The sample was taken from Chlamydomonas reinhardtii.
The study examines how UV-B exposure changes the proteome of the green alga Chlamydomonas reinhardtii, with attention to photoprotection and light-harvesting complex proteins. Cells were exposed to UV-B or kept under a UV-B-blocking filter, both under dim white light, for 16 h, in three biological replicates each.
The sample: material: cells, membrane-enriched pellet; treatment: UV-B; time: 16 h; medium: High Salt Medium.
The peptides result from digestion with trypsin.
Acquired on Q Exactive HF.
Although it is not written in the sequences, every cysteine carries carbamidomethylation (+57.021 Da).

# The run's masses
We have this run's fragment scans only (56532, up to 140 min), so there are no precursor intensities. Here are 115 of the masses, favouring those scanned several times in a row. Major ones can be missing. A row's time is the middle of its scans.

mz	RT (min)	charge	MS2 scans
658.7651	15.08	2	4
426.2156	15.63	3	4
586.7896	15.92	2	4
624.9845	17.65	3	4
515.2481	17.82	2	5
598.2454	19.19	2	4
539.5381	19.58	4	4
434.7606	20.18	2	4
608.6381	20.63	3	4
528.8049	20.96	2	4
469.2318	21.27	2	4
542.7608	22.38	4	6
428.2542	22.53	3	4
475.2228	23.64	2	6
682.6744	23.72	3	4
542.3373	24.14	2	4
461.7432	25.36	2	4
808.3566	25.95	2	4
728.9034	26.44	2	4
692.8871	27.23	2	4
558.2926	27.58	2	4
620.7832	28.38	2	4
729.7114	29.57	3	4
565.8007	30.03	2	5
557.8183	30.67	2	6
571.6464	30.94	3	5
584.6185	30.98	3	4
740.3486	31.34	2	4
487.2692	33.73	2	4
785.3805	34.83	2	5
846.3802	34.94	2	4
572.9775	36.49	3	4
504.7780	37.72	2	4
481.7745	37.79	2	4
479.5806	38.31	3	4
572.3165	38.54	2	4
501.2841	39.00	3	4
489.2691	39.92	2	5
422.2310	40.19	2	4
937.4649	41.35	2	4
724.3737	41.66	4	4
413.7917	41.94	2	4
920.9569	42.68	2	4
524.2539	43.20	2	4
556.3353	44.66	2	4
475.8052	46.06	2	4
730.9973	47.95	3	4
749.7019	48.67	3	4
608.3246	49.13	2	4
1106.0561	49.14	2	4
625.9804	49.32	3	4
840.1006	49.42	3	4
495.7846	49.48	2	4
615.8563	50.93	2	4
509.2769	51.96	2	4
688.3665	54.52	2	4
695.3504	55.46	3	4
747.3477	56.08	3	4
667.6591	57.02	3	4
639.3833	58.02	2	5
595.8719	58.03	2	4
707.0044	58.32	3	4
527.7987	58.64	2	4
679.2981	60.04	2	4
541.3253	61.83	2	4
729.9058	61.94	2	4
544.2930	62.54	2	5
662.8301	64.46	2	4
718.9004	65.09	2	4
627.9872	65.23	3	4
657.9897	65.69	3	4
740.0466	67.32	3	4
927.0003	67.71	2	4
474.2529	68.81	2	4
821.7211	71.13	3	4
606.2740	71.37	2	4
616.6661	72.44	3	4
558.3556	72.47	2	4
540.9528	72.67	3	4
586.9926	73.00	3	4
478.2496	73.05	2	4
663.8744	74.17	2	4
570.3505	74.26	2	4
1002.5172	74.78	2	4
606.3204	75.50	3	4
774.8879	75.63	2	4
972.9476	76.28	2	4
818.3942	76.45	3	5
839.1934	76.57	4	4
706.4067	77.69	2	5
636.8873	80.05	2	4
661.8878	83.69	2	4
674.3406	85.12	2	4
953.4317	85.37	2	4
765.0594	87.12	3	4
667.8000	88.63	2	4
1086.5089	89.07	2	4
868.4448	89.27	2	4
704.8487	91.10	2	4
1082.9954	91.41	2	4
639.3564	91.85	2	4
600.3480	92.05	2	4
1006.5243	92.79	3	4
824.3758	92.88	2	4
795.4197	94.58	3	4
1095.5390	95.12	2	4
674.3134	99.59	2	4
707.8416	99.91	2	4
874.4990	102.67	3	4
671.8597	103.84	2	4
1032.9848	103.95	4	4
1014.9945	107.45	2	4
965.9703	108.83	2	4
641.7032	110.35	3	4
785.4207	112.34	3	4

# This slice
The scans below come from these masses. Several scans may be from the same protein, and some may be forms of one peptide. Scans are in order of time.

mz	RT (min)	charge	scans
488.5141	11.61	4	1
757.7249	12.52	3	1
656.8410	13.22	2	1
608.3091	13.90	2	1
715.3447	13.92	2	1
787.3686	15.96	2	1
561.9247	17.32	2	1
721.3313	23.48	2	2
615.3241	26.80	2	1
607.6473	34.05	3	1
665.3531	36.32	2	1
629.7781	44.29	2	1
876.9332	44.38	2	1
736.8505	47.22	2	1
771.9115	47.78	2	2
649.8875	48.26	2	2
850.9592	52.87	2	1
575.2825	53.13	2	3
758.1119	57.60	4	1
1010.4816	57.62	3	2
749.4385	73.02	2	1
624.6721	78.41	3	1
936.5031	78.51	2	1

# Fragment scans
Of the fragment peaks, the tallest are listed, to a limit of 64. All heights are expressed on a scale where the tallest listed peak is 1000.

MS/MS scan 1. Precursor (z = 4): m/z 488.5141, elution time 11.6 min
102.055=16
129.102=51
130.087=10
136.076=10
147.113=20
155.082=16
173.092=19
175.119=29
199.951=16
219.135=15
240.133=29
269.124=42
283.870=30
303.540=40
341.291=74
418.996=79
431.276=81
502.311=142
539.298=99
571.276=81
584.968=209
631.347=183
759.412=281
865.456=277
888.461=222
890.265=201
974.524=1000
Putative IDs:
1. VVERPVGPSAAEQEAQRK (0.90)
Ions assigned:
102.055=16 immonium E
129.102=51 y(1)-H2O
130.087=10 y(1)-NH3
136.076=10 n/a
147.113=20 y(1)
155.082=16 int GP
173.092=19 n/a
175.119=29 n/a
199.951=16 n/a
219.135=15 n/a
240.133=29 n/a
269.124=42 n/a
283.870=30 n/a
303.540=40 n/a
341.291=74 n/a
418.996=79 n/a
431.276=81 y(3)
502.311=142 y(4)
539.298=99 n/a
571.276=81 n/a
584.968=209 y(16)^3
631.347=183 y(5)
759.412=281 y(6)
865.456=277 n/a
888.461=222 y(7)
890.265=201 n/a
974.524=1000 b(10)-H2O

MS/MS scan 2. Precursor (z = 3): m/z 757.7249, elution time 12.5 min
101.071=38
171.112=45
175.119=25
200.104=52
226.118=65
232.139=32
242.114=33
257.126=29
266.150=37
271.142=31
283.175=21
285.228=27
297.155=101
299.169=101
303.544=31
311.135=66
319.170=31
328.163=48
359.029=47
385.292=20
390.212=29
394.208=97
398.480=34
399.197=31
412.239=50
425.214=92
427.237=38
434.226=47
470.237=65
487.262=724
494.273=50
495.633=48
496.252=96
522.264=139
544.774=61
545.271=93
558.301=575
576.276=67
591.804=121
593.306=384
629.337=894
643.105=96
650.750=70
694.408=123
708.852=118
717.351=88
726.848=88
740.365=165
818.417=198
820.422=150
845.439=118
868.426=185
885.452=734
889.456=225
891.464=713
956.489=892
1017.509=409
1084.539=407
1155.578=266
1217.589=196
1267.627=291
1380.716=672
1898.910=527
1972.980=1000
Putative IDs:
1. AVQPPAQQAPQAQAQQAAPASGR (0.99)
Ions assigned:
101.071=38 immonium Q
171.112=45 b(2)
175.119=25 y(1)
200.104=52 int AQ
226.118=65 int QP
232.139=32 y(2)
242.114=33 n/a
257.126=29 int QQ
266.150=37 int PPA
271.142=31 y(6)-NH3^2
283.175=21 n/a
285.228=27 n/a
297.155=101 int PAQ
299.169=101 b(3)
303.544=31 n/a
311.135=66 n/a
319.170=31 y(3)
328.163=48 int AQQ
359.029=47 n/a
385.292=20 n/a
390.212=29 y(4)
394.208=97 int QPPA
398.480=34 n/a
399.197=31 int AQQA
412.239=50 n/a
425.214=92 int PAQQ
427.237=38 n/a
434.226=47 y(9)-H2O^2
470.237=65 y(5)-NH3
487.262=724 y(5)
494.273=50 n/a
495.633=48 n/a
496.252=96 int PAQQA
522.264=139 int PPAQQ
544.774=61 n/a
545.271=93 n/a
558.301=575 y(6)
576.276=67 n/a
591.804=121 n/a
593.306=384 int PPAQQA
629.337=894 y(7)
643.105=96 n/a
650.750=70 n/a
694.408=123 n/a
708.852=118 n/a
717.351=88 n/a
726.848=88 n/a
740.365=165 y(8)-NH3
818.417=198 n/a
820.422=150 b(8)
845.439=118 n/a
868.426=185 y(9)-NH3
885.452=734 y(9)
889.456=225 n/a
891.464=713 b(9)
956.489=892 y(10)
1017.509=409 n/a
1084.539=407 y(11)
1155.578=266 y(12)
1217.589=196 n/a
1267.627=291 n/a
1380.716=672 y(14)
1898.910=527 n/a
1972.980=1000 y(20)

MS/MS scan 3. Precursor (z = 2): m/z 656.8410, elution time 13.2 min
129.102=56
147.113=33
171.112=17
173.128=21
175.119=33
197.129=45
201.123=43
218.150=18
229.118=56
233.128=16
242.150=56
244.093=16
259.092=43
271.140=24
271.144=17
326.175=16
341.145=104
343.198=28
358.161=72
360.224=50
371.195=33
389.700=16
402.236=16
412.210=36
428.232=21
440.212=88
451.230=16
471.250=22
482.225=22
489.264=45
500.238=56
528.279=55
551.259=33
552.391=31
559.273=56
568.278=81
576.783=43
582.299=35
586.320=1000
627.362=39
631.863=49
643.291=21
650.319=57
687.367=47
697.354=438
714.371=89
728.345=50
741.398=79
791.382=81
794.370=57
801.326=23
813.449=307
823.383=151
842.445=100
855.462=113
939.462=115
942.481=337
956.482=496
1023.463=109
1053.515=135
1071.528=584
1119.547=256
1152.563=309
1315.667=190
Putative IDs:
1. AAVEEVQPENVK (0.99)
Ions assigned:
129.102=56 y(1)-H2O
147.113=33 y(1)
171.112=17 int AV
173.128=21 n/a
175.119=33 n/a
197.129=45 n/a
201.123=43 int VE-CO
218.150=18 n/a
229.118=56 int VE
233.128=16 n/a
242.150=56 b(3)
244.093=16 int EN
259.092=43 int EE
271.140=24 n/a
271.144=17 n/a
326.175=16 n/a
341.145=104 int PEN
343.198=28 y(3)-NH3
358.161=72 int VEE
360.224=50 y(3)
371.195=33 b(4)
389.700=16 n/a
402.236=16 n/a
412.210=36 n/a
428.232=21 n/a
440.212=88 int PENV
451.230=16 n/a
471.250=22 y(4)-H2O
482.225=22 b(5)-H2O
489.264=45 y(4)
500.238=56 b(5)
528.279=55 n/a
551.259=33 n/a
552.391=31 n/a
559.273=56 n/a
568.278=81 n/a
576.783=43 n/a
582.299=35 n/a
586.320=1000 y(5)
627.362=39 n/a
631.863=49 n/a
643.291=21 n/a
650.319=57 n/a
687.367=47 n/a
697.354=438 y(6)-NH3
714.371=89 y(6)
728.345=50 n/a
741.398=79 n/a
791.382=81 n/a
794.370=57 n/a
801.326=23 n/a
813.449=307 y(7)
823.383=151 n/a
842.445=100 n/a
855.462=113 n/a
939.462=115 n/a
942.481=337 y(8)
956.482=496 n/a
1023.463=109 n/a
1053.515=135 y(9)-H2O
1071.528=584 y(9)
1119.547=256 n/a
1152.563=309 n/a
1315.667=190 n/a

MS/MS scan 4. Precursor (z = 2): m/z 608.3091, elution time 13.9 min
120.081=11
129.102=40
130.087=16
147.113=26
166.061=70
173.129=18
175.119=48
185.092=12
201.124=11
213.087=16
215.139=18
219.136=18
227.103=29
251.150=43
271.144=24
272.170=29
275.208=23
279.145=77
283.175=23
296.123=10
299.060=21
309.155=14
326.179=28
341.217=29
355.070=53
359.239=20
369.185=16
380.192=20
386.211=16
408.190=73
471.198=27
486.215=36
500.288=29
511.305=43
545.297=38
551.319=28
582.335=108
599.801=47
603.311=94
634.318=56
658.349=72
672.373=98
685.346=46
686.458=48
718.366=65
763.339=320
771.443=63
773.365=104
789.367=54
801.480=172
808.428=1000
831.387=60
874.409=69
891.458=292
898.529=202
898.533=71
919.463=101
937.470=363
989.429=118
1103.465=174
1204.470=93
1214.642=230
Putative IDs:
1. (fo)-HIEPEAPAPAR (0.85)
Ions assigned:
120.081=11 n/a
129.102=40 n/a
130.087=16 n/a
147.113=26 n/a
166.061=70 b(1)
173.129=18 n/a
175.119=48 y(1)
185.092=12 n/a
201.124=11 n/a
213.087=16 n/a
215.139=18 n/a
219.136=18 n/a
227.103=29 n/a
251.150=43 a(2)
271.144=24 n/a
272.170=29 n/a
275.208=23 n/a
279.145=77 b(2)
283.175=23 n/a
296.123=10 n/a
299.060=21 n/a
309.155=14 n/a
326.179=28 y(3)-NH3
341.217=29 n/a
355.070=53 n/a
359.239=20 n/a
369.185=16 n/a
380.192=20 a(3)
386.211=16 n/a
408.190=73 b(3)
471.198=27 n/a
486.215=36 n/a
500.288=29 n/a
511.305=43 y(5)
545.297=38 n/a
551.319=28 n/a
582.335=108 y(6)
599.801=47 parent-NH3^2
603.311=94 n/a
634.318=56 n/a
658.349=72 n/a
672.373=98 n/a
685.346=46 n/a
686.458=48 n/a
718.366=65 n/a
763.339=320 n/a
771.443=63 n/a
773.365=104 n/a
789.367=54 n/a
801.480=172 n/a
808.428=1000 y(8)
831.387=60 n/a
874.409=69 n/a
891.458=292 n/a
898.529=202 n/a
898.533=71 n/a
919.463=101 y(9)-H2O
937.470=363 y(9)
989.429=118 n/a
1103.465=174 n/a
1204.470=93 n/a
1214.642=230 n/a

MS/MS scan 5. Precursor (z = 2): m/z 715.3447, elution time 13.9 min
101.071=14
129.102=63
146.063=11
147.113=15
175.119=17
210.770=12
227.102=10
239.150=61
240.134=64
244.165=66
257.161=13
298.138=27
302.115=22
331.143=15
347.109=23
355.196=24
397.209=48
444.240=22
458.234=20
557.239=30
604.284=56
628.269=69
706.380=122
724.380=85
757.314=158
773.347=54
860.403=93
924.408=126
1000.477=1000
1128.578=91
Putative IDs:
1. (ac)-MQKPEAVCAEPK (0.99)
Ions assigned:
101.071=14 immonium Q
129.102=63 y(1)-H2O
146.063=11 a(1)
147.113=15 y(1)
175.119=17 n/a
210.770=12 n/a
227.102=10 int PE
239.150=61 n/a
240.134=64 n/a
244.165=66 y(2)
257.161=13 int QK
298.138=27 int PEA
302.115=22 b(2)
331.143=15 int AVC
347.109=23 n/a
355.196=24 y(3)-H2O
397.209=48 int PEAV
444.240=22 y(4)
458.234=20 n/a
557.239=30 int PEAVC
604.284=56 y(5)
628.269=69 n/a
706.380=122 n/a
724.380=85 n/a
757.314=158 n/a
773.347=54 n/a
860.403=93 n/a
924.408=126 n/a
1000.477=1000 y(9)
1128.578=91 y(10)

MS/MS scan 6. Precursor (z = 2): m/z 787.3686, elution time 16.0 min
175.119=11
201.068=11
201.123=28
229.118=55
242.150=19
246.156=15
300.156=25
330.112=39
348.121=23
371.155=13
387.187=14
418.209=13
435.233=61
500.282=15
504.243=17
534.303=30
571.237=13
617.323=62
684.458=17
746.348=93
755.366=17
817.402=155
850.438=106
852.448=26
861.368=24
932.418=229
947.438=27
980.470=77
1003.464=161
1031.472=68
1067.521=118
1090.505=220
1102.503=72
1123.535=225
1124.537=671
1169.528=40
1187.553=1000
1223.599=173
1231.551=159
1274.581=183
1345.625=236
Putative IDs:
1. VEASPSADAELEEAR (0.99)
Ions assigned:
175.119=11 y(1)
201.068=11 n/a
201.123=28 a(2)
229.118=55 b(2)
242.150=19 n/a
246.156=15 y(2)
300.156=25 b(3)
330.112=39 n/a
348.121=23 n/a
371.155=13 int PSAD
387.187=14 b(4)
418.209=13 n/a
435.233=61 n/a
500.282=15 n/a
504.243=17 y(4)
534.303=30 n/a
571.237=13 int PSADAE
617.323=62 y(5)
684.458=17 n/a
746.348=93 n/a
755.366=17 n/a
817.402=155 y(7)
850.438=106 n/a
852.448=26 n/a
861.368=24 n/a
932.418=229 y(8)
947.438=27 n/a
980.470=77 n/a
1003.464=161 y(9)
1031.472=68 n/a
1067.521=118 n/a
1090.505=220 y(10)
1102.503=72 n/a
1123.535=225 n/a
1124.537=671 n/a
1169.528=40 y(11)-H2O
1187.553=1000 y(11)
1223.599=173 n/a
1231.551=159 n/a
1274.581=183 y(12)
1345.625=236 y(13)

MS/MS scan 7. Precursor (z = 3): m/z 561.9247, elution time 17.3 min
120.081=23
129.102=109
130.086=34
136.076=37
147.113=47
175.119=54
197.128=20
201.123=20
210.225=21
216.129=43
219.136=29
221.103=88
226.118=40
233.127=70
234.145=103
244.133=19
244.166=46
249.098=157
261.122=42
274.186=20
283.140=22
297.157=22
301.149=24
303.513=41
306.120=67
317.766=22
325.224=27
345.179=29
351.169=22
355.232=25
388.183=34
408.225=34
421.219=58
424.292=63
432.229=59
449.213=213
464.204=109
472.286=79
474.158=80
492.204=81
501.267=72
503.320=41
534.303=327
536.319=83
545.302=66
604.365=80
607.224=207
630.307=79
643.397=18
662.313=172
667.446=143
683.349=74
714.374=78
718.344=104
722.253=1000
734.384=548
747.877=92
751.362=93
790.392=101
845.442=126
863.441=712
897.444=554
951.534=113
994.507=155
Putative IDs:
1. (pyro)-QHGWDDVGSDKIESK (0.99)
Ions assigned:
120.081=23 n/a
129.102=109 y(1)-H2O
130.086=34 y(1)-NH3
136.076=37 n/a
147.113=47 y(1)
175.119=54 n/a
197.128=20 n/a
201.123=20 n/a
210.225=21 n/a
216.129=43 n/a
219.136=29 n/a
221.103=88 a(2)
226.118=40 n/a
233.127=70 n/a
234.145=103 y(2)
244.133=19 n/a
244.166=46 n/a
249.098=157 b(2)
261.122=42 n/a
274.186=20 n/a
283.140=22 n/a
297.157=22 n/a
301.149=24 n/a
303.513=41 n/a
306.120=67 b(3)
317.766=22 n/a
325.224=27 n/a
345.179=29 y(3)-H2O
351.169=22 n/a
355.232=25 n/a
388.183=34 int GSDK
408.225=34 n/a
421.219=58 n/a
424.292=63 n/a
432.229=59 y(8)^2
449.213=213 n/a
464.204=109 a(4)
472.286=79 n/a
474.158=80 int GWDD
492.204=81 b(4)
501.267=72 n/a
503.320=41 n/a
534.303=327 n/a
536.319=83 n/a
545.302=66 n/a
604.365=80 y(5)
607.224=207 b(5)
630.307=79 n/a
643.397=18 n/a
662.313=172 n/a
667.446=143 n/a
683.349=74 n/a
714.374=78 n/a
718.344=104 y(13)^2
722.253=1000 b(6)
734.384=548 n/a
747.877=92 n/a
751.362=93 n/a
790.392=101 n/a
845.442=126 y(8)-H2O
863.441=712 y(8)
897.444=554 n/a
951.534=113 n/a
994.507=155 n/a

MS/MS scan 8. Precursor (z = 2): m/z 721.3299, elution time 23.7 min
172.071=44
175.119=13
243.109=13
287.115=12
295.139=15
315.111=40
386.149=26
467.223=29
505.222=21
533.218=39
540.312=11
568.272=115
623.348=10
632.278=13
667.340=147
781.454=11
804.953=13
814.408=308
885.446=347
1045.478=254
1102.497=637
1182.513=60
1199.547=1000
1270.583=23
Putative IDs:
1. GNAPGCAFVTYER (0.99)
Ions assigned:
172.071=44 b(2)
175.119=13 y(1)
243.109=13 b(3)
287.115=12 n/a
295.139=15 n/a
315.111=40 int PGC
386.149=26 int APGC
467.223=29 y(3)
505.222=21 n/a
533.218=39 int PGCAF
540.312=11 n/a
568.272=115 y(4)
623.348=10 n/a
632.278=13 n/a
667.340=147 y(5)
781.454=11 n/a
804.953=13 n/a
814.408=308 y(6)
885.446=347 y(7)
1045.478=254 y(8)
1102.497=637 y(9)
1182.513=60 y(10)-NH3
1199.547=1000 y(10)
1270.583=23 y(11)

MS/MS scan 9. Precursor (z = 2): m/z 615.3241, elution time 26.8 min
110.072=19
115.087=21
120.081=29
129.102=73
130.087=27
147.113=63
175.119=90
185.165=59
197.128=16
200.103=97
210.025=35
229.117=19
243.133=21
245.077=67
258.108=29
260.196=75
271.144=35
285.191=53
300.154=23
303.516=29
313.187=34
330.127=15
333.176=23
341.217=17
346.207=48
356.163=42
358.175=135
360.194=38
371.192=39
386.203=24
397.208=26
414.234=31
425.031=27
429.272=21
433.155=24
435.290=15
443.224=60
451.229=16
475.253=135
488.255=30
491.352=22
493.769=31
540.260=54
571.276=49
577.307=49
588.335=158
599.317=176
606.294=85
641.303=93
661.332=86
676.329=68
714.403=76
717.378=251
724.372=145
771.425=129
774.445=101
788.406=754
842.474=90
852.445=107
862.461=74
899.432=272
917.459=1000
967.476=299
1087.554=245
Putative IDs:
1. AAGLEAELEQAK (0.99)
Ions assigned:
110.072=19 n/a
115.087=21 a(2)
120.081=29 n/a
129.102=73 y(1)-H2O
130.087=27 y(1)-NH3
147.113=63 y(1)
175.119=90 n/a
185.165=59 n/a
197.128=16 n/a
200.103=97 b(3)
210.025=35 n/a
229.117=19 n/a
243.133=21 int LE
245.077=67 n/a
258.108=29 int EQ
260.196=75 n/a
271.144=35 n/a
285.191=53 a(4)
300.154=23 int GLE
303.516=29 n/a
313.187=34 b(4)
330.127=15 int EAE
333.176=23 n/a
341.217=17 n/a
346.207=48 y(3)
356.163=42 n/a
358.175=135 n/a
360.194=38 n/a
371.192=39 int LEQ
386.203=24 n/a
397.208=26 n/a
414.234=31 n/a
425.031=27 n/a
429.272=21 n/a
433.155=24 n/a
435.290=15 n/a
443.224=60 n/a
451.229=16 n/a
475.253=135 y(4)
488.255=30 n/a
491.352=22 n/a
493.769=31 n/a
540.260=54 n/a
571.276=49 n/a
577.307=49 n/a
588.335=158 y(5)
599.317=176 n/a
606.294=85 n/a
641.303=93 n/a
661.332=86 n/a
676.329=68 n/a
714.403=76 n/a
717.378=251 y(6)
724.372=145 n/a
771.425=129 n/a
774.445=101 n/a
788.406=754 y(7)
842.474=90 n/a
852.445=107 n/a
862.461=74 n/a
899.432=272 n/a
917.459=1000 y(8)
967.476=299 n/a
1087.554=245 y(10)

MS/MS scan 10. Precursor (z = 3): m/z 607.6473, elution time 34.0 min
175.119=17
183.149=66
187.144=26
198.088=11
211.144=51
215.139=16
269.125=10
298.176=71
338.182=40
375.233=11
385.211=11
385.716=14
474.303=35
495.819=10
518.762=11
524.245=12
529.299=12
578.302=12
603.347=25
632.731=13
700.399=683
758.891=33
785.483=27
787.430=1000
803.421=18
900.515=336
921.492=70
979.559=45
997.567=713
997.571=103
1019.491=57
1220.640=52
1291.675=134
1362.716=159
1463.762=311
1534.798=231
Putative IDs:
1. AGSAATAAALDQLRGEYR (0.99)
Ions assigned:
175.119=17 y(1)
183.149=66 n/a
187.144=26 n/a
198.088=11 b(3)-H2O
211.144=51 n/a
215.139=16 n/a
269.125=10 b(4)-H2O
298.176=71 n/a
338.182=40 y(2)
375.233=11 n/a
385.211=11 n/a
385.716=14 n/a
474.303=35 n/a
495.819=10 n/a
518.762=11 y(8)^2
524.245=12 y(4)
529.299=12 n/a
578.302=12 n/a
603.347=25 n/a
632.731=13 n/a
700.399=683 n/a
758.891=33 y(14)-H2O^2
785.483=27 n/a
787.430=1000 n/a
803.421=18 y(15)^2
900.515=336 n/a
921.492=70 y(7)
979.559=45 n/a
997.567=713 n/a
997.571=103 n/a
1019.491=57 y(8)-NH3
1220.640=52 y(10)
1291.675=134 y(11)
1362.716=159 y(12)
1463.762=311 y(13)
1534.798=231 y(14)
Apparently also in the isolation window: LTPLSPEVISR, charge 2, m/z 606.35; its peaks: b(2) 215.139, y(3) 375.233, y(4) 474.303, y(5) 603.347, y(6) 700.399, y(7) 787.430, y(8) 900.515, y(9) 997.567

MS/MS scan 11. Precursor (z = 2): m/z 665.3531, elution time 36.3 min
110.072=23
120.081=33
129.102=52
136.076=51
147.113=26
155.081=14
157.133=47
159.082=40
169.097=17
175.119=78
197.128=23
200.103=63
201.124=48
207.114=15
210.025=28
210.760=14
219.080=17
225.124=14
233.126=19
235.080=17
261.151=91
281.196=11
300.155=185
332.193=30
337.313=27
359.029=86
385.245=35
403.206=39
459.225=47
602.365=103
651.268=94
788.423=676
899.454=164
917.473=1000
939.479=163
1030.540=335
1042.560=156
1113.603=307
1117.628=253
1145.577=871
Putative IDs:
1. LADLEGENLSLR (0.99)
Ions assigned:
110.072=23 n/a
120.081=33 n/a
129.102=52 n/a
136.076=51 n/a
147.113=26 n/a
155.081=14 n/a
157.133=47 a(2)
159.082=40 n/a
169.097=17 n/a
175.119=78 y(1)
197.128=23 n/a
200.103=63 n/a
201.124=48 int LS
207.114=15 n/a
210.025=28 n/a
210.760=14 n/a
219.080=17 n/a
225.124=14 n/a
233.126=19 n/a
235.080=17 n/a
261.151=91 n/a
281.196=11 n/a
300.155=185 b(3)
332.193=30 n/a
337.313=27 n/a
359.029=86 n/a
385.245=35 n/a
403.206=39 n/a
459.225=47 n/a
602.365=103 y(5)
651.268=94 n/a
788.423=676 y(7)
899.454=164 y(8)-H2O
917.473=1000 y(8)
939.479=163 n/a
1030.540=335 y(9)
1042.560=156 n/a
1113.603=307 n/a
1117.628=253 n/a
1145.577=871 y(10)

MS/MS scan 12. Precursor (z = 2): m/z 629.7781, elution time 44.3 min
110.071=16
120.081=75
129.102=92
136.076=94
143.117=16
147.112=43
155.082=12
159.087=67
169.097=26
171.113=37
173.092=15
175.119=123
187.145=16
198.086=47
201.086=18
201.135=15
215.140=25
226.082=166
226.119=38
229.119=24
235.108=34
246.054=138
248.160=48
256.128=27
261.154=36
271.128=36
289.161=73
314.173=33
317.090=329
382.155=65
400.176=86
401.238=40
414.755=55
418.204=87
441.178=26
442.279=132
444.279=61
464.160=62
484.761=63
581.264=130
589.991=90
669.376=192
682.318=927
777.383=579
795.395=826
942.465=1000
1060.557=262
Putative IDs:
1. (fo)-GCAFLTYENR (0.90)
Ions assigned:
110.071=16 n/a
120.081=75 immonium F
129.102=92 n/a
136.076=94 immonium Y
143.117=16 n/a
147.112=43 n/a
155.082=12 n/a
159.087=67 n/a
169.097=26 n/a
171.113=37 n/a
173.092=15 n/a
175.119=123 y(1)
187.145=16 int LT-CO
198.086=47 n/a
201.086=18 n/a
201.135=15 n/a
215.140=25 int LT
226.082=166 n/a
226.119=38 n/a
229.119=24 n/a
235.108=34 n/a
246.054=138 b(2)
248.160=48 n/a
256.128=27 n/a
261.154=36 n/a
271.128=36 n/a
289.161=73 y(2)
314.173=33 n/a
317.090=329 b(3)
382.155=65 n/a
400.176=86 n/a
401.238=40 n/a
414.755=55 n/a
418.204=87 y(3)
441.178=26 n/a
442.279=132 n/a
444.279=61 n/a
464.160=62 b(4)
484.761=63 n/a
581.264=130 y(4)
589.991=90 n/a
669.376=192 n/a
682.318=927 y(5)
777.383=579 y(6)-H2O
795.395=826 y(6)
942.465=1000 y(7)
1060.557=262 n/a

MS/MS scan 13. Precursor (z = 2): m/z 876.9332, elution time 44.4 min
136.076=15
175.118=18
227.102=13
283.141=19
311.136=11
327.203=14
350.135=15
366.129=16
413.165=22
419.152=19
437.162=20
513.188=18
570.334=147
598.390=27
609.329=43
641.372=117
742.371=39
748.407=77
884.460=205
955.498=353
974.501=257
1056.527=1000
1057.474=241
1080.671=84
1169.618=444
Putative IDs:
1. FSYDALTANEAPGLQR (0.98)
Ions assigned:
136.076=15 immonium Y
175.118=18 y(1)
227.102=13 n/a
283.141=19 n/a
311.136=11 n/a
327.203=14 n/a
350.135=15 int YDA
366.129=16 int SYD
413.165=22 n/a
419.152=19 n/a
437.162=20 int SYDA
513.188=18 b(4)
570.334=147 y(5)
598.390=27 n/a
609.329=43 n/a
641.372=117 y(6)
742.371=39 n/a
748.407=77 n/a
884.460=205 y(8)
955.498=353 y(9)
974.501=257 n/a
1056.527=1000 y(10)
1057.474=241 n/a
1080.671=84 n/a
1169.618=444 y(11)

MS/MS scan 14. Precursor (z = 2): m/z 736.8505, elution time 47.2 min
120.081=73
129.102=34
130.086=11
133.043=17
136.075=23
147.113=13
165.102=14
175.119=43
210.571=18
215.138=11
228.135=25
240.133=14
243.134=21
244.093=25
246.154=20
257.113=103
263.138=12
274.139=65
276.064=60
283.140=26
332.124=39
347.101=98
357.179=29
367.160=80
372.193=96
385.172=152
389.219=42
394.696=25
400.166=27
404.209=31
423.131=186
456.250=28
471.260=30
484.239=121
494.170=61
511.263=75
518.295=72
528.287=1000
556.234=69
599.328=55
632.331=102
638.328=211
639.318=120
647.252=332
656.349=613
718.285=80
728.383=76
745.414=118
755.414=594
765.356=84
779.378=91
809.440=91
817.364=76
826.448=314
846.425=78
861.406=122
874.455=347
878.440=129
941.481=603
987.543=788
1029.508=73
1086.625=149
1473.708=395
Putative IDs:
1. (pyro)-QLFCDAVQPGQAR (0.99)
Ions assigned:
120.081=73 immonium F
129.102=34 n/a
130.086=11 n/a
133.043=17 immonium C(cam)
136.075=23 n/a
147.113=13 n/a
165.102=14 n/a
175.119=43 y(1)
210.571=18 n/a
215.138=11 n/a
228.135=25 int VQ
240.133=14 n/a
243.134=21 n/a
244.093=25 n/a
246.154=20 y(2)
257.113=103 n/a
263.138=12 n/a
274.139=65 n/a
276.064=60 int CD
283.140=26 int QPG
332.124=39 n/a
347.101=98 int CDA
357.179=29 n/a
367.160=80 n/a
372.193=96 b(3)
385.172=152 n/a
389.219=42 n/a
394.696=25 n/a
400.166=27 n/a
404.209=31 n/a
423.131=186 int FCD
456.250=28 n/a
471.260=30 n/a
484.239=121 n/a
494.170=61 int FCDA
511.263=75 y(5)-NH3
518.295=72 n/a
528.287=1000 y(5)
556.234=69 n/a
599.328=55 n/a
632.331=102 n/a
638.328=211 n/a
639.318=120 y(6)-NH3
647.252=332 b(5)
656.349=613 y(6)
718.285=80 b(6)
728.383=76 n/a
745.414=118 n/a
755.414=594 y(7)
765.356=84 n/a
779.378=91 n/a
809.440=91 y(8)-NH3
817.364=76 b(7)
826.448=314 y(8)
846.425=78 n/a
861.406=122 n/a
874.455=347 n/a
878.440=129 n/a
941.481=603 y(9)
987.543=788 n/a
1029.508=73 n/a
1086.625=149 n/a
1473.708=395 n/a

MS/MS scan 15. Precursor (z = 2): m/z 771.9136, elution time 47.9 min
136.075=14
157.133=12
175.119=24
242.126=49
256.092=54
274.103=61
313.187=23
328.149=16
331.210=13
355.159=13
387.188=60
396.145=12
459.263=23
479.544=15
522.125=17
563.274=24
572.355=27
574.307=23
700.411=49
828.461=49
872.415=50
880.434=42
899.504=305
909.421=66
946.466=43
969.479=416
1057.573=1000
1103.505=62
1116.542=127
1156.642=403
Putative IDs:
1. DSALVSAAQQLQGVR (0.99)
Ions assigned:
136.075=14 n/a
157.133=12 n/a
175.119=24 y(1)
242.126=49 n/a
256.092=54 b(3)-H2O
274.103=61 b(3)
313.187=23 n/a
328.149=16 n/a
331.210=13 y(3)
355.159=13 n/a
387.188=60 b(4)
396.145=12 n/a
459.263=23 y(4)
479.544=15 n/a
522.125=17 n/a
563.274=24 n/a
572.355=27 y(5)
574.307=23 n/a
700.411=49 y(6)
828.461=49 y(7)
872.415=50 n/a
880.434=42 n/a
899.504=305 y(8)
909.421=66 n/a
946.466=43 n/a
969.479=416 n/a
1057.573=1000 y(10)
1103.505=62 n/a
1116.542=127 n/a
1156.642=403 y(11)

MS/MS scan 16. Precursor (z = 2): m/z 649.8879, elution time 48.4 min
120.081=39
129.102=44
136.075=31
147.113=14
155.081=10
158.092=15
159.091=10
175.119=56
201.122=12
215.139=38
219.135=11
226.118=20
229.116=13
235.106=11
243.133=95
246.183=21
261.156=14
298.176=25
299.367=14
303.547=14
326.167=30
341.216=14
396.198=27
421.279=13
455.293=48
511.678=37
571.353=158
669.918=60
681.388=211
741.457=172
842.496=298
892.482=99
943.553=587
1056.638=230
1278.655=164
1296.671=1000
Putative IDs:
1. IEITTGIPTVVR (0.99)
Ions assigned:
120.081=39 n/a
129.102=44 n/a
136.075=31 n/a
147.113=14 n/a
155.081=10 n/a
158.092=15 y(1)-NH3
159.091=10 n/a
175.119=56 y(1)
201.122=12 int TV
215.139=38 a(2)
219.135=11 n/a
226.118=20 n/a
229.116=13 n/a
235.106=11 n/a
243.133=95 b(2)
246.183=21 n/a
261.156=14 n/a
298.176=25 int PTV
299.367=14 n/a
303.547=14 n/a
326.167=30 n/a
341.216=14 n/a
396.198=27 n/a
421.279=13 n/a
455.293=48 n/a
511.678=37 n/a
571.353=158 y(5)
669.918=60 n/a
681.388=211 n/a
741.457=172 y(7)
842.496=298 y(8)
892.482=99 n/a
943.553=587 y(9)
1056.638=230 y(10)
1278.655=164 n/a
1296.671=1000 n/a

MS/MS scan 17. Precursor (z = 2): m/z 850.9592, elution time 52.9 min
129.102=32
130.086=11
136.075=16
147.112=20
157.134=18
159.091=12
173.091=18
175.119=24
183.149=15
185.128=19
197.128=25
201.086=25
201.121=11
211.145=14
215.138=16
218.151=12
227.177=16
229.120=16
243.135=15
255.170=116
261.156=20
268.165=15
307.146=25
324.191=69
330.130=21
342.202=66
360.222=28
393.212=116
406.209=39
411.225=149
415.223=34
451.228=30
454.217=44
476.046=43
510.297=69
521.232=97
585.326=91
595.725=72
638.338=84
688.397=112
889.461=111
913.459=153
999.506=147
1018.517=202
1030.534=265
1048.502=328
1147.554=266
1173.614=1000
Putative IDs:
1. (fo)-ILSSVGVEAEAEKVNK (0.90)
Ions assigned:
129.102=32 y(1)-H2O
130.086=11 y(1)-NH3
136.075=16 n/a
147.112=20 y(1)
157.134=18 n/a
159.091=12 n/a
173.091=18 int EA-CO
175.119=24 n/a
183.149=15 n/a
185.128=19 n/a
197.128=25 n/a
201.086=25 int EA
201.121=11 int LS
211.145=14 n/a
215.138=16 n/a
218.151=12 n/a
227.177=16 a(2)
229.120=16 int VE
243.135=15 n/a
255.170=116 b(2)
261.156=20 y(2)
268.165=15 n/a
307.146=25 n/a
324.191=69 b(3)-H2O
330.130=21 int EAE
342.202=66 b(3)
360.222=28 y(3)
393.212=116 n/a
406.209=39 n/a
411.225=149 b(4)-H2O
415.223=34 n/a
451.228=30 n/a
454.217=44 n/a
476.046=43 n/a
510.297=69 b(5)-H2O
521.232=97 n/a
585.326=91 b(6)
595.725=72 n/a
638.338=84 n/a
688.397=112 y(6)
889.461=111 n/a
913.459=153 n/a
999.506=147 y(9)-H2O
1018.517=202 n/a
1030.534=265 n/a
1048.502=328 n/a
1147.554=266 n/a
1173.614=1000 y(11)

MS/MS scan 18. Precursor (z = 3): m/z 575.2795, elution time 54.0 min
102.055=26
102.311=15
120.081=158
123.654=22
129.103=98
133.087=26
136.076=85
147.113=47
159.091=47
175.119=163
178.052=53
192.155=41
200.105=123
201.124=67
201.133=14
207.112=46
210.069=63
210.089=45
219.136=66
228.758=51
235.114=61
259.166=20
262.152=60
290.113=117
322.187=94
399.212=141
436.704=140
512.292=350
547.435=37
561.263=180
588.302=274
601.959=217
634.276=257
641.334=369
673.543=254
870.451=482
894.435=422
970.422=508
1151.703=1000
Putative IDs:
1. (pyro)-QLHFSCVDLELHSR (0.90)
Ions assigned:
102.055=26 immonium E
102.311=15 n/a
120.081=158 immonium F
123.654=22 n/a
129.103=98 n/a
133.087=26 n/a
136.076=85 n/a
147.113=47 n/a
159.091=47 n/a
175.119=163 y(1)
178.052=53 n/a
192.155=41 n/a
200.105=123 y(3)^2
201.124=67 n/a
201.133=14 n/a
207.112=46 b(2)-H2O
210.069=63 n/a
210.089=45 n/a
219.136=66 n/a
228.758=51 n/a
235.114=61 n/a
259.166=20 n/a
262.152=60 y(2)
290.113=117 n/a
322.187=94 n/a
399.212=141 y(3)
436.704=140 n/a
512.292=350 y(4)
547.435=37 n/a
561.263=180 n/a
588.302=274 n/a
601.959=217 n/a
634.276=257 n/a
641.334=369 y(5)
673.543=254 n/a
870.451=482 n/a
894.435=422 n/a
970.422=508 b(8)
1151.703=1000 n/a

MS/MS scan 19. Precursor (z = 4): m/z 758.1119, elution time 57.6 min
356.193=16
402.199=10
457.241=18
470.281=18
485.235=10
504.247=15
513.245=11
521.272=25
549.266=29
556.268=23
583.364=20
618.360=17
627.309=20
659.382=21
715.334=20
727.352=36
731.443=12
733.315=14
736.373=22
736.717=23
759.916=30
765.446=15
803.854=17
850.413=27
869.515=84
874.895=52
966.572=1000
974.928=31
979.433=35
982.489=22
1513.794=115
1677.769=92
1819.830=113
Putative IDs:
1. AAAAAAEAVNAAVEAAADEQQQQEETTDKK (0.90)
Ions assigned:
356.193=16 b(5)
402.199=10 n/a
457.241=18 n/a
470.281=18 n/a
485.235=10 n/a
504.247=15 n/a
513.245=11 n/a
521.272=25 n/a
549.266=29 n/a
556.268=23 b(7)
583.364=20 n/a
618.360=17 n/a
627.309=20 b(8)
659.382=21 n/a
715.334=20 n/a
727.352=36 n/a
731.443=12 n/a
733.315=14 n/a
736.373=22 n/a
736.717=23 n/a
759.916=30 n/a
765.446=15 n/a
803.854=17 y(13)^2
850.413=27 y(7)
869.515=84 n/a
874.895=52 y(15)^2
966.572=1000 n/a
974.928=31 y(17)^2
979.433=35 n/a
982.489=22 b(12)
1513.794=115 n/a
1677.769=92 y(14)
1819.830=113 y(16)
Apparently also in the isolation window: FSSNLPPISLGGAVR, charge 2, m/z 757.92; its peaks: b(5) 549.266, y(7) 659.382, y(9) 869.515, y(10) 966.572

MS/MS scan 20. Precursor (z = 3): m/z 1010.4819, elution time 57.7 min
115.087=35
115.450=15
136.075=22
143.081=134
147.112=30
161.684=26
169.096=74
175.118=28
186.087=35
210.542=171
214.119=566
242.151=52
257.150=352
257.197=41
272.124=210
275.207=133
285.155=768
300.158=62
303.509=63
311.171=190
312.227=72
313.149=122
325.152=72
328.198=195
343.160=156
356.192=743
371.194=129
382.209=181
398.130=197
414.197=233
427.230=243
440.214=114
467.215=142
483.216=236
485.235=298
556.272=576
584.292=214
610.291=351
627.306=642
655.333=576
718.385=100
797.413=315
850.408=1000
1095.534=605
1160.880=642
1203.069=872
Same neutral mass as scan 19, at another charge and at about the same time. The peaks in common include scan 19's b(5), b(7), b(8) and y(7).
Putative IDs:
1. AAAAAAEAVNAAVEAAADEQQQQEETTDKK (0.90)
Ions assigned:
115.087=35 a(2)
115.450=15 n/a
136.075=22 n/a
143.081=134 b(2)
147.112=30 y(1)
161.684=26 n/a
169.096=74 n/a
175.118=28 n/a
186.087=35 int NA
210.542=171 n/a
214.119=566 b(3)
242.151=52 int AAV
257.150=352 n/a
257.197=41 y(2)-H2O
272.124=210 int AAE
275.207=133 y(2)
285.155=768 b(4)
300.158=62 n/a
303.509=63 n/a
311.171=190 n/a
312.227=72 n/a
313.149=122 n/a
325.152=72 n/a
328.198=195 a(5)
343.160=156 int AAAE
356.192=743 b(5)
371.194=129 int AEAV
382.209=181 n/a
398.130=197 n/a
414.197=233 int EAVN
427.230=243 b(6)
440.214=114 n/a
467.215=142 n/a
483.216=236 n/a
485.235=298 n/a
556.272=576 b(7)
584.292=214 n/a
610.291=351 n/a
627.306=642 b(8)
655.333=576 n/a
718.385=100 n/a
797.413=315 n/a
850.408=1000 y(7)
1095.534=605 n/a
1160.880=642 n/a
1203.069=872 n/a

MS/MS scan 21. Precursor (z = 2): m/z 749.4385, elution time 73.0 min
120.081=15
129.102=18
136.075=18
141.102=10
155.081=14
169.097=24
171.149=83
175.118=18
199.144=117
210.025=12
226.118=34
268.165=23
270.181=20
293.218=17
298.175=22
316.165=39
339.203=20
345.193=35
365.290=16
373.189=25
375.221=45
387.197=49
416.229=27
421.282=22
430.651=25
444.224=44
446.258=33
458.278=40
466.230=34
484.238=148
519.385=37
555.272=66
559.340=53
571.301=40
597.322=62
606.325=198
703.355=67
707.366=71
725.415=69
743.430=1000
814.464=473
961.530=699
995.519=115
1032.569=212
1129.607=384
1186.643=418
Putative IDs:
1. VVLGPAFAPSLADIK (0.99)
Ions assigned:
120.081=15 immonium F
129.102=18 y(1)-H2O
136.075=18 n/a
141.102=10 int PA-CO
155.081=14 int GP
169.097=24 int PA
171.149=83 a(2)
175.118=18 n/a
199.144=117 b(2)
210.025=12 n/a
226.118=34 int GPA
268.165=23 int LGP
270.181=20 int VLG
293.218=17 n/a
298.175=22 int PSL
316.165=39 int PAF
339.203=20 int LGPA
345.193=35 n/a
365.290=16 n/a
373.189=25 n/a
375.221=45 y(3)
387.197=49 n/a
416.229=27 n/a
421.282=22 n/a
430.651=25 n/a
444.224=44 n/a
446.258=33 y(4)
458.278=40 n/a
466.230=34 n/a
484.238=148 int PSLAD
519.385=37 n/a
555.272=66 n/a
559.340=53 y(5)
571.301=40 n/a
597.322=62 int PSLADI
606.325=198 n/a
703.355=67 n/a
707.366=71 n/a
725.415=69 y(7)-H2O
743.430=1000 y(7)
814.464=473 y(8)
961.530=699 y(9)
995.519=115 n/a
1032.569=212 y(10)
1129.607=384 y(11)
1186.643=418 y(12)

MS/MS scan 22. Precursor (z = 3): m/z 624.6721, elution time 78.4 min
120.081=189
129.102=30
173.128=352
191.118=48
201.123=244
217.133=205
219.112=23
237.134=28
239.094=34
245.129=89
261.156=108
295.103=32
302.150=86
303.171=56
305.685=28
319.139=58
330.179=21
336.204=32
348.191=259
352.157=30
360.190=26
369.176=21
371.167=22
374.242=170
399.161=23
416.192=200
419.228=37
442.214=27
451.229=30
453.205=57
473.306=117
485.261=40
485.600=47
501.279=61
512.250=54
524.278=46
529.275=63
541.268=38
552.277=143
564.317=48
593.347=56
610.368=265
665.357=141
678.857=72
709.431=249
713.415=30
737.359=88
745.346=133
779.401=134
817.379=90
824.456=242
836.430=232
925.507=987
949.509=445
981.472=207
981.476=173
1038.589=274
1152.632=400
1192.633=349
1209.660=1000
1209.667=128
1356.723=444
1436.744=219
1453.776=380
Putative IDs:
1. SLFAPFGNITDVHVLNK (0.99)
Ions assigned:
120.081=189 immonium F
129.102=30 y(1)-H2O
173.128=352 a(2)
191.118=48 int FA-CO
201.123=244 b(2)
217.133=205 int PF-CO
219.112=23 int FA
237.134=28 int VH
239.094=34 n/a
245.129=89 int PF
261.156=108 y(2)
295.103=32 n/a
302.150=86 int PFG
303.171=56 n/a
305.685=28 y(5)^2
319.139=58 int FGN
330.179=21 b(3)-H2O
336.204=32 int VHV
348.191=259 b(3)
352.157=30 n/a
360.190=26 n/a
369.176=21 n/a
371.167=22 n/a
374.242=170 y(3)
399.161=23 n/a
416.192=200 int PFGN
419.228=37 b(4)
442.214=27 n/a
451.229=30 int DVHV
453.205=57 int TDVH
473.306=117 y(4)
485.261=40 n/a
485.600=47 n/a
501.279=61 n/a
512.250=54 n/a
524.278=46 n/a
529.275=63 int PFGNI
541.268=38 n/a
552.277=143 n/a
564.317=48 n/a
593.347=56 y(5)-NH3
610.368=265 y(5)
665.357=141 n/a
678.857=72 y(12)^2
709.431=249 y(6)
713.415=30 n/a
737.359=88 n/a
745.346=133 n/a
779.401=134 n/a
817.379=90 b(8)-NH3
824.456=242 y(7)
836.430=232 y(15)^2
925.507=987 y(8)
949.509=445 n/a
981.472=207 n/a
981.476=173 n/a
1038.589=274 y(9)
1152.632=400 y(10)
1192.633=349 y(11)-NH3
1209.660=1000 y(11)
1209.667=128 n/a
1356.723=444 y(12)
1436.744=219 y(13)-NH3
1453.776=380 y(13)

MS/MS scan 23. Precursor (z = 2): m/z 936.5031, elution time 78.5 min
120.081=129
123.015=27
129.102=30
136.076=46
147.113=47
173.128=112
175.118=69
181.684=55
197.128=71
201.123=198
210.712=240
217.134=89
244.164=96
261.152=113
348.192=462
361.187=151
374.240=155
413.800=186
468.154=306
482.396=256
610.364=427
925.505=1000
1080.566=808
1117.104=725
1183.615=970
Same neutral mass as scan 22, at another charge and at about the same time. The peaks in common include scan 22's b(2), b(3), y(2), y(3), y(5) and y(8).
Putative IDs:
1. SLFAPFGNITDVHVLNK (0.90)
Ions assigned:
120.081=129 immonium F
123.015=27 n/a
129.102=30 y(1)-H2O
136.076=46 n/a
147.113=47 y(1)
173.128=112 a(2)
175.118=69 n/a
181.684=55 n/a
197.128=71 n/a
201.123=198 b(2)
210.712=240 n/a
217.134=89 n/a
244.164=96 n/a
261.152=113 y(2)
348.192=462 b(3)
361.187=151 n/a
374.240=155 y(3)
413.800=186 n/a
468.154=306 n/a
482.396=256 n/a
610.364=427 y(5)
925.505=1000 y(8)
1080.566=808 n/a
1117.104=725 n/a
1183.615=970 n/a

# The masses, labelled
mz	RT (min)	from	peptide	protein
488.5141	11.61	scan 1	VVERPVGPSAAEQEAQRK	Uncharacterized protein (A0A2K3DPC8)
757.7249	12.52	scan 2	AVQPPAQQAPQAQAQQAAPASGR	ATP-dependent RNA helicase (A0A2K3CTK9)
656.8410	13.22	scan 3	AAVEEVQPENVK	oligopeptidase A (A0A2K3CZT0)
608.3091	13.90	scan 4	(fo)-HIEPEAPAPAR	Arf-GAP domain-containing protein (A0A2K3CPX5)
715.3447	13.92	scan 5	(ac)-MQKPEAVCAEPK	RRM domain-containing protein (A0A2K3DXG9)
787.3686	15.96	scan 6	VEASPSADAELEEAR	Uncharacterized protein (A0A2K3DPC8)
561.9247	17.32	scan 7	(pyro)-QHGWDDVGSDKIESK	Arf-GAP domain-containing protein (A0A2K3CPX5)
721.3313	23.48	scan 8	GNAPGCAFVTYER	RRM domain-containing protein (A0A2K3DXG9)
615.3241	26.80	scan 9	AAGLEAELEQAK	Uncharacterized protein (A0A2K3DPC8)
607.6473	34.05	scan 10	AGSAATAAALDQLRGEYR	Uncharacterized protein (A0A2K3DPC8)
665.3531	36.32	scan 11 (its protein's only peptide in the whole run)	LADLEGENLSLR	CBM20 domain-containing protein (A0A2K3DFZ3) (rests on one peptide)
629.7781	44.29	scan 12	(fo)-GCAFLTYENR	RRM domain-containing protein (A0A2K3DXG9)
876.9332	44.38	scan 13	FSYDALTANEAPGLQR	Arf-GAP domain-containing protein (A0A2K3CPX5)
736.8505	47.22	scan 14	(pyro)-QLFCDAVQPGQAR	Golgi apparatus protein 1 (A0A2K3D2H8)
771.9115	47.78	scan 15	DSALVSAAQQLQGVR	Uncharacterized protein (A0A2K3DPC8)
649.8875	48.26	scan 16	IEITTGIPTVVR	Golgi apparatus protein 1 (A0A2K3D2H8)
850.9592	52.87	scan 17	(fo)-ILSSVGVEAEAEKVNK	Uncharacterized protein (A8J0R4)
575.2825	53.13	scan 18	(pyro)-QLHFSCVDLELHSR	oligopeptidase A (A0A2K3CZT0)
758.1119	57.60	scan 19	AAAAAAEAVNAAVEAAADEQQQQEETTDKK	Golgi apparatus protein 1 (A0A2K3D2H8)
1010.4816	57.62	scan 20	AAAAAAEAVNAAVEAAADEQQQQEETTDKK	Golgi apparatus protein 1 (A0A2K3D2H8)
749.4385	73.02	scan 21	VVLGPAFAPSLADIK	UTP-monosaccharide-1-phosphate uridylyltransferase (A0A2K3CY14)
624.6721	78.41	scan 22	SLFAPFGNITDVHVLNK	RRM domain-containing protein (A0A2K3DXG9)
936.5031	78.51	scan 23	SLFAPFGNITDVHVLNK	RRM domain-containing protein (A0A2K3DXG9)

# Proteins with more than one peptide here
- Scans 1, 6, 9, 10 and 15: 5 peptides of Uncharacterized protein (CHLRE_06g278255v5, A0A2K3DPC8). These scans cover residues 104-118, 192-209, 569-580, 644-661 and 802-816 of its 1033 residues.
- Scans 3 and 18: 2 peptides of oligopeptidase A (CHLRE_13g572900v5, A0A2K3CZT0). These scans cover residues 169-180 and 641-654 of its 778 residues.
- Scans 4, 7 and 13: 3 peptides of Arf-GAP domain-containing protein (CHLRE_17g715350v5, A0A2K3CPX5). These scans cover residues 93-107, 155-165 and 263-278 of its 443 residues.
- Scans 5, 8, 12, 22 and 23: 4 peptides of RRM domain-containing protein (CHLRE_03g177200v5, A0A2K3DXG9). These scans cover residues 1-12, 123-152 and 389-398 of its 436 residues.
- Scans 14, 16, 19 and 20: 3 peptides of Golgi apparatus protein 1 (CHLRE_12g512000v5, A0A2K3D2H8). These scans cover residues 88-117, 816-828 and 1027-1038 of its 1094 residues.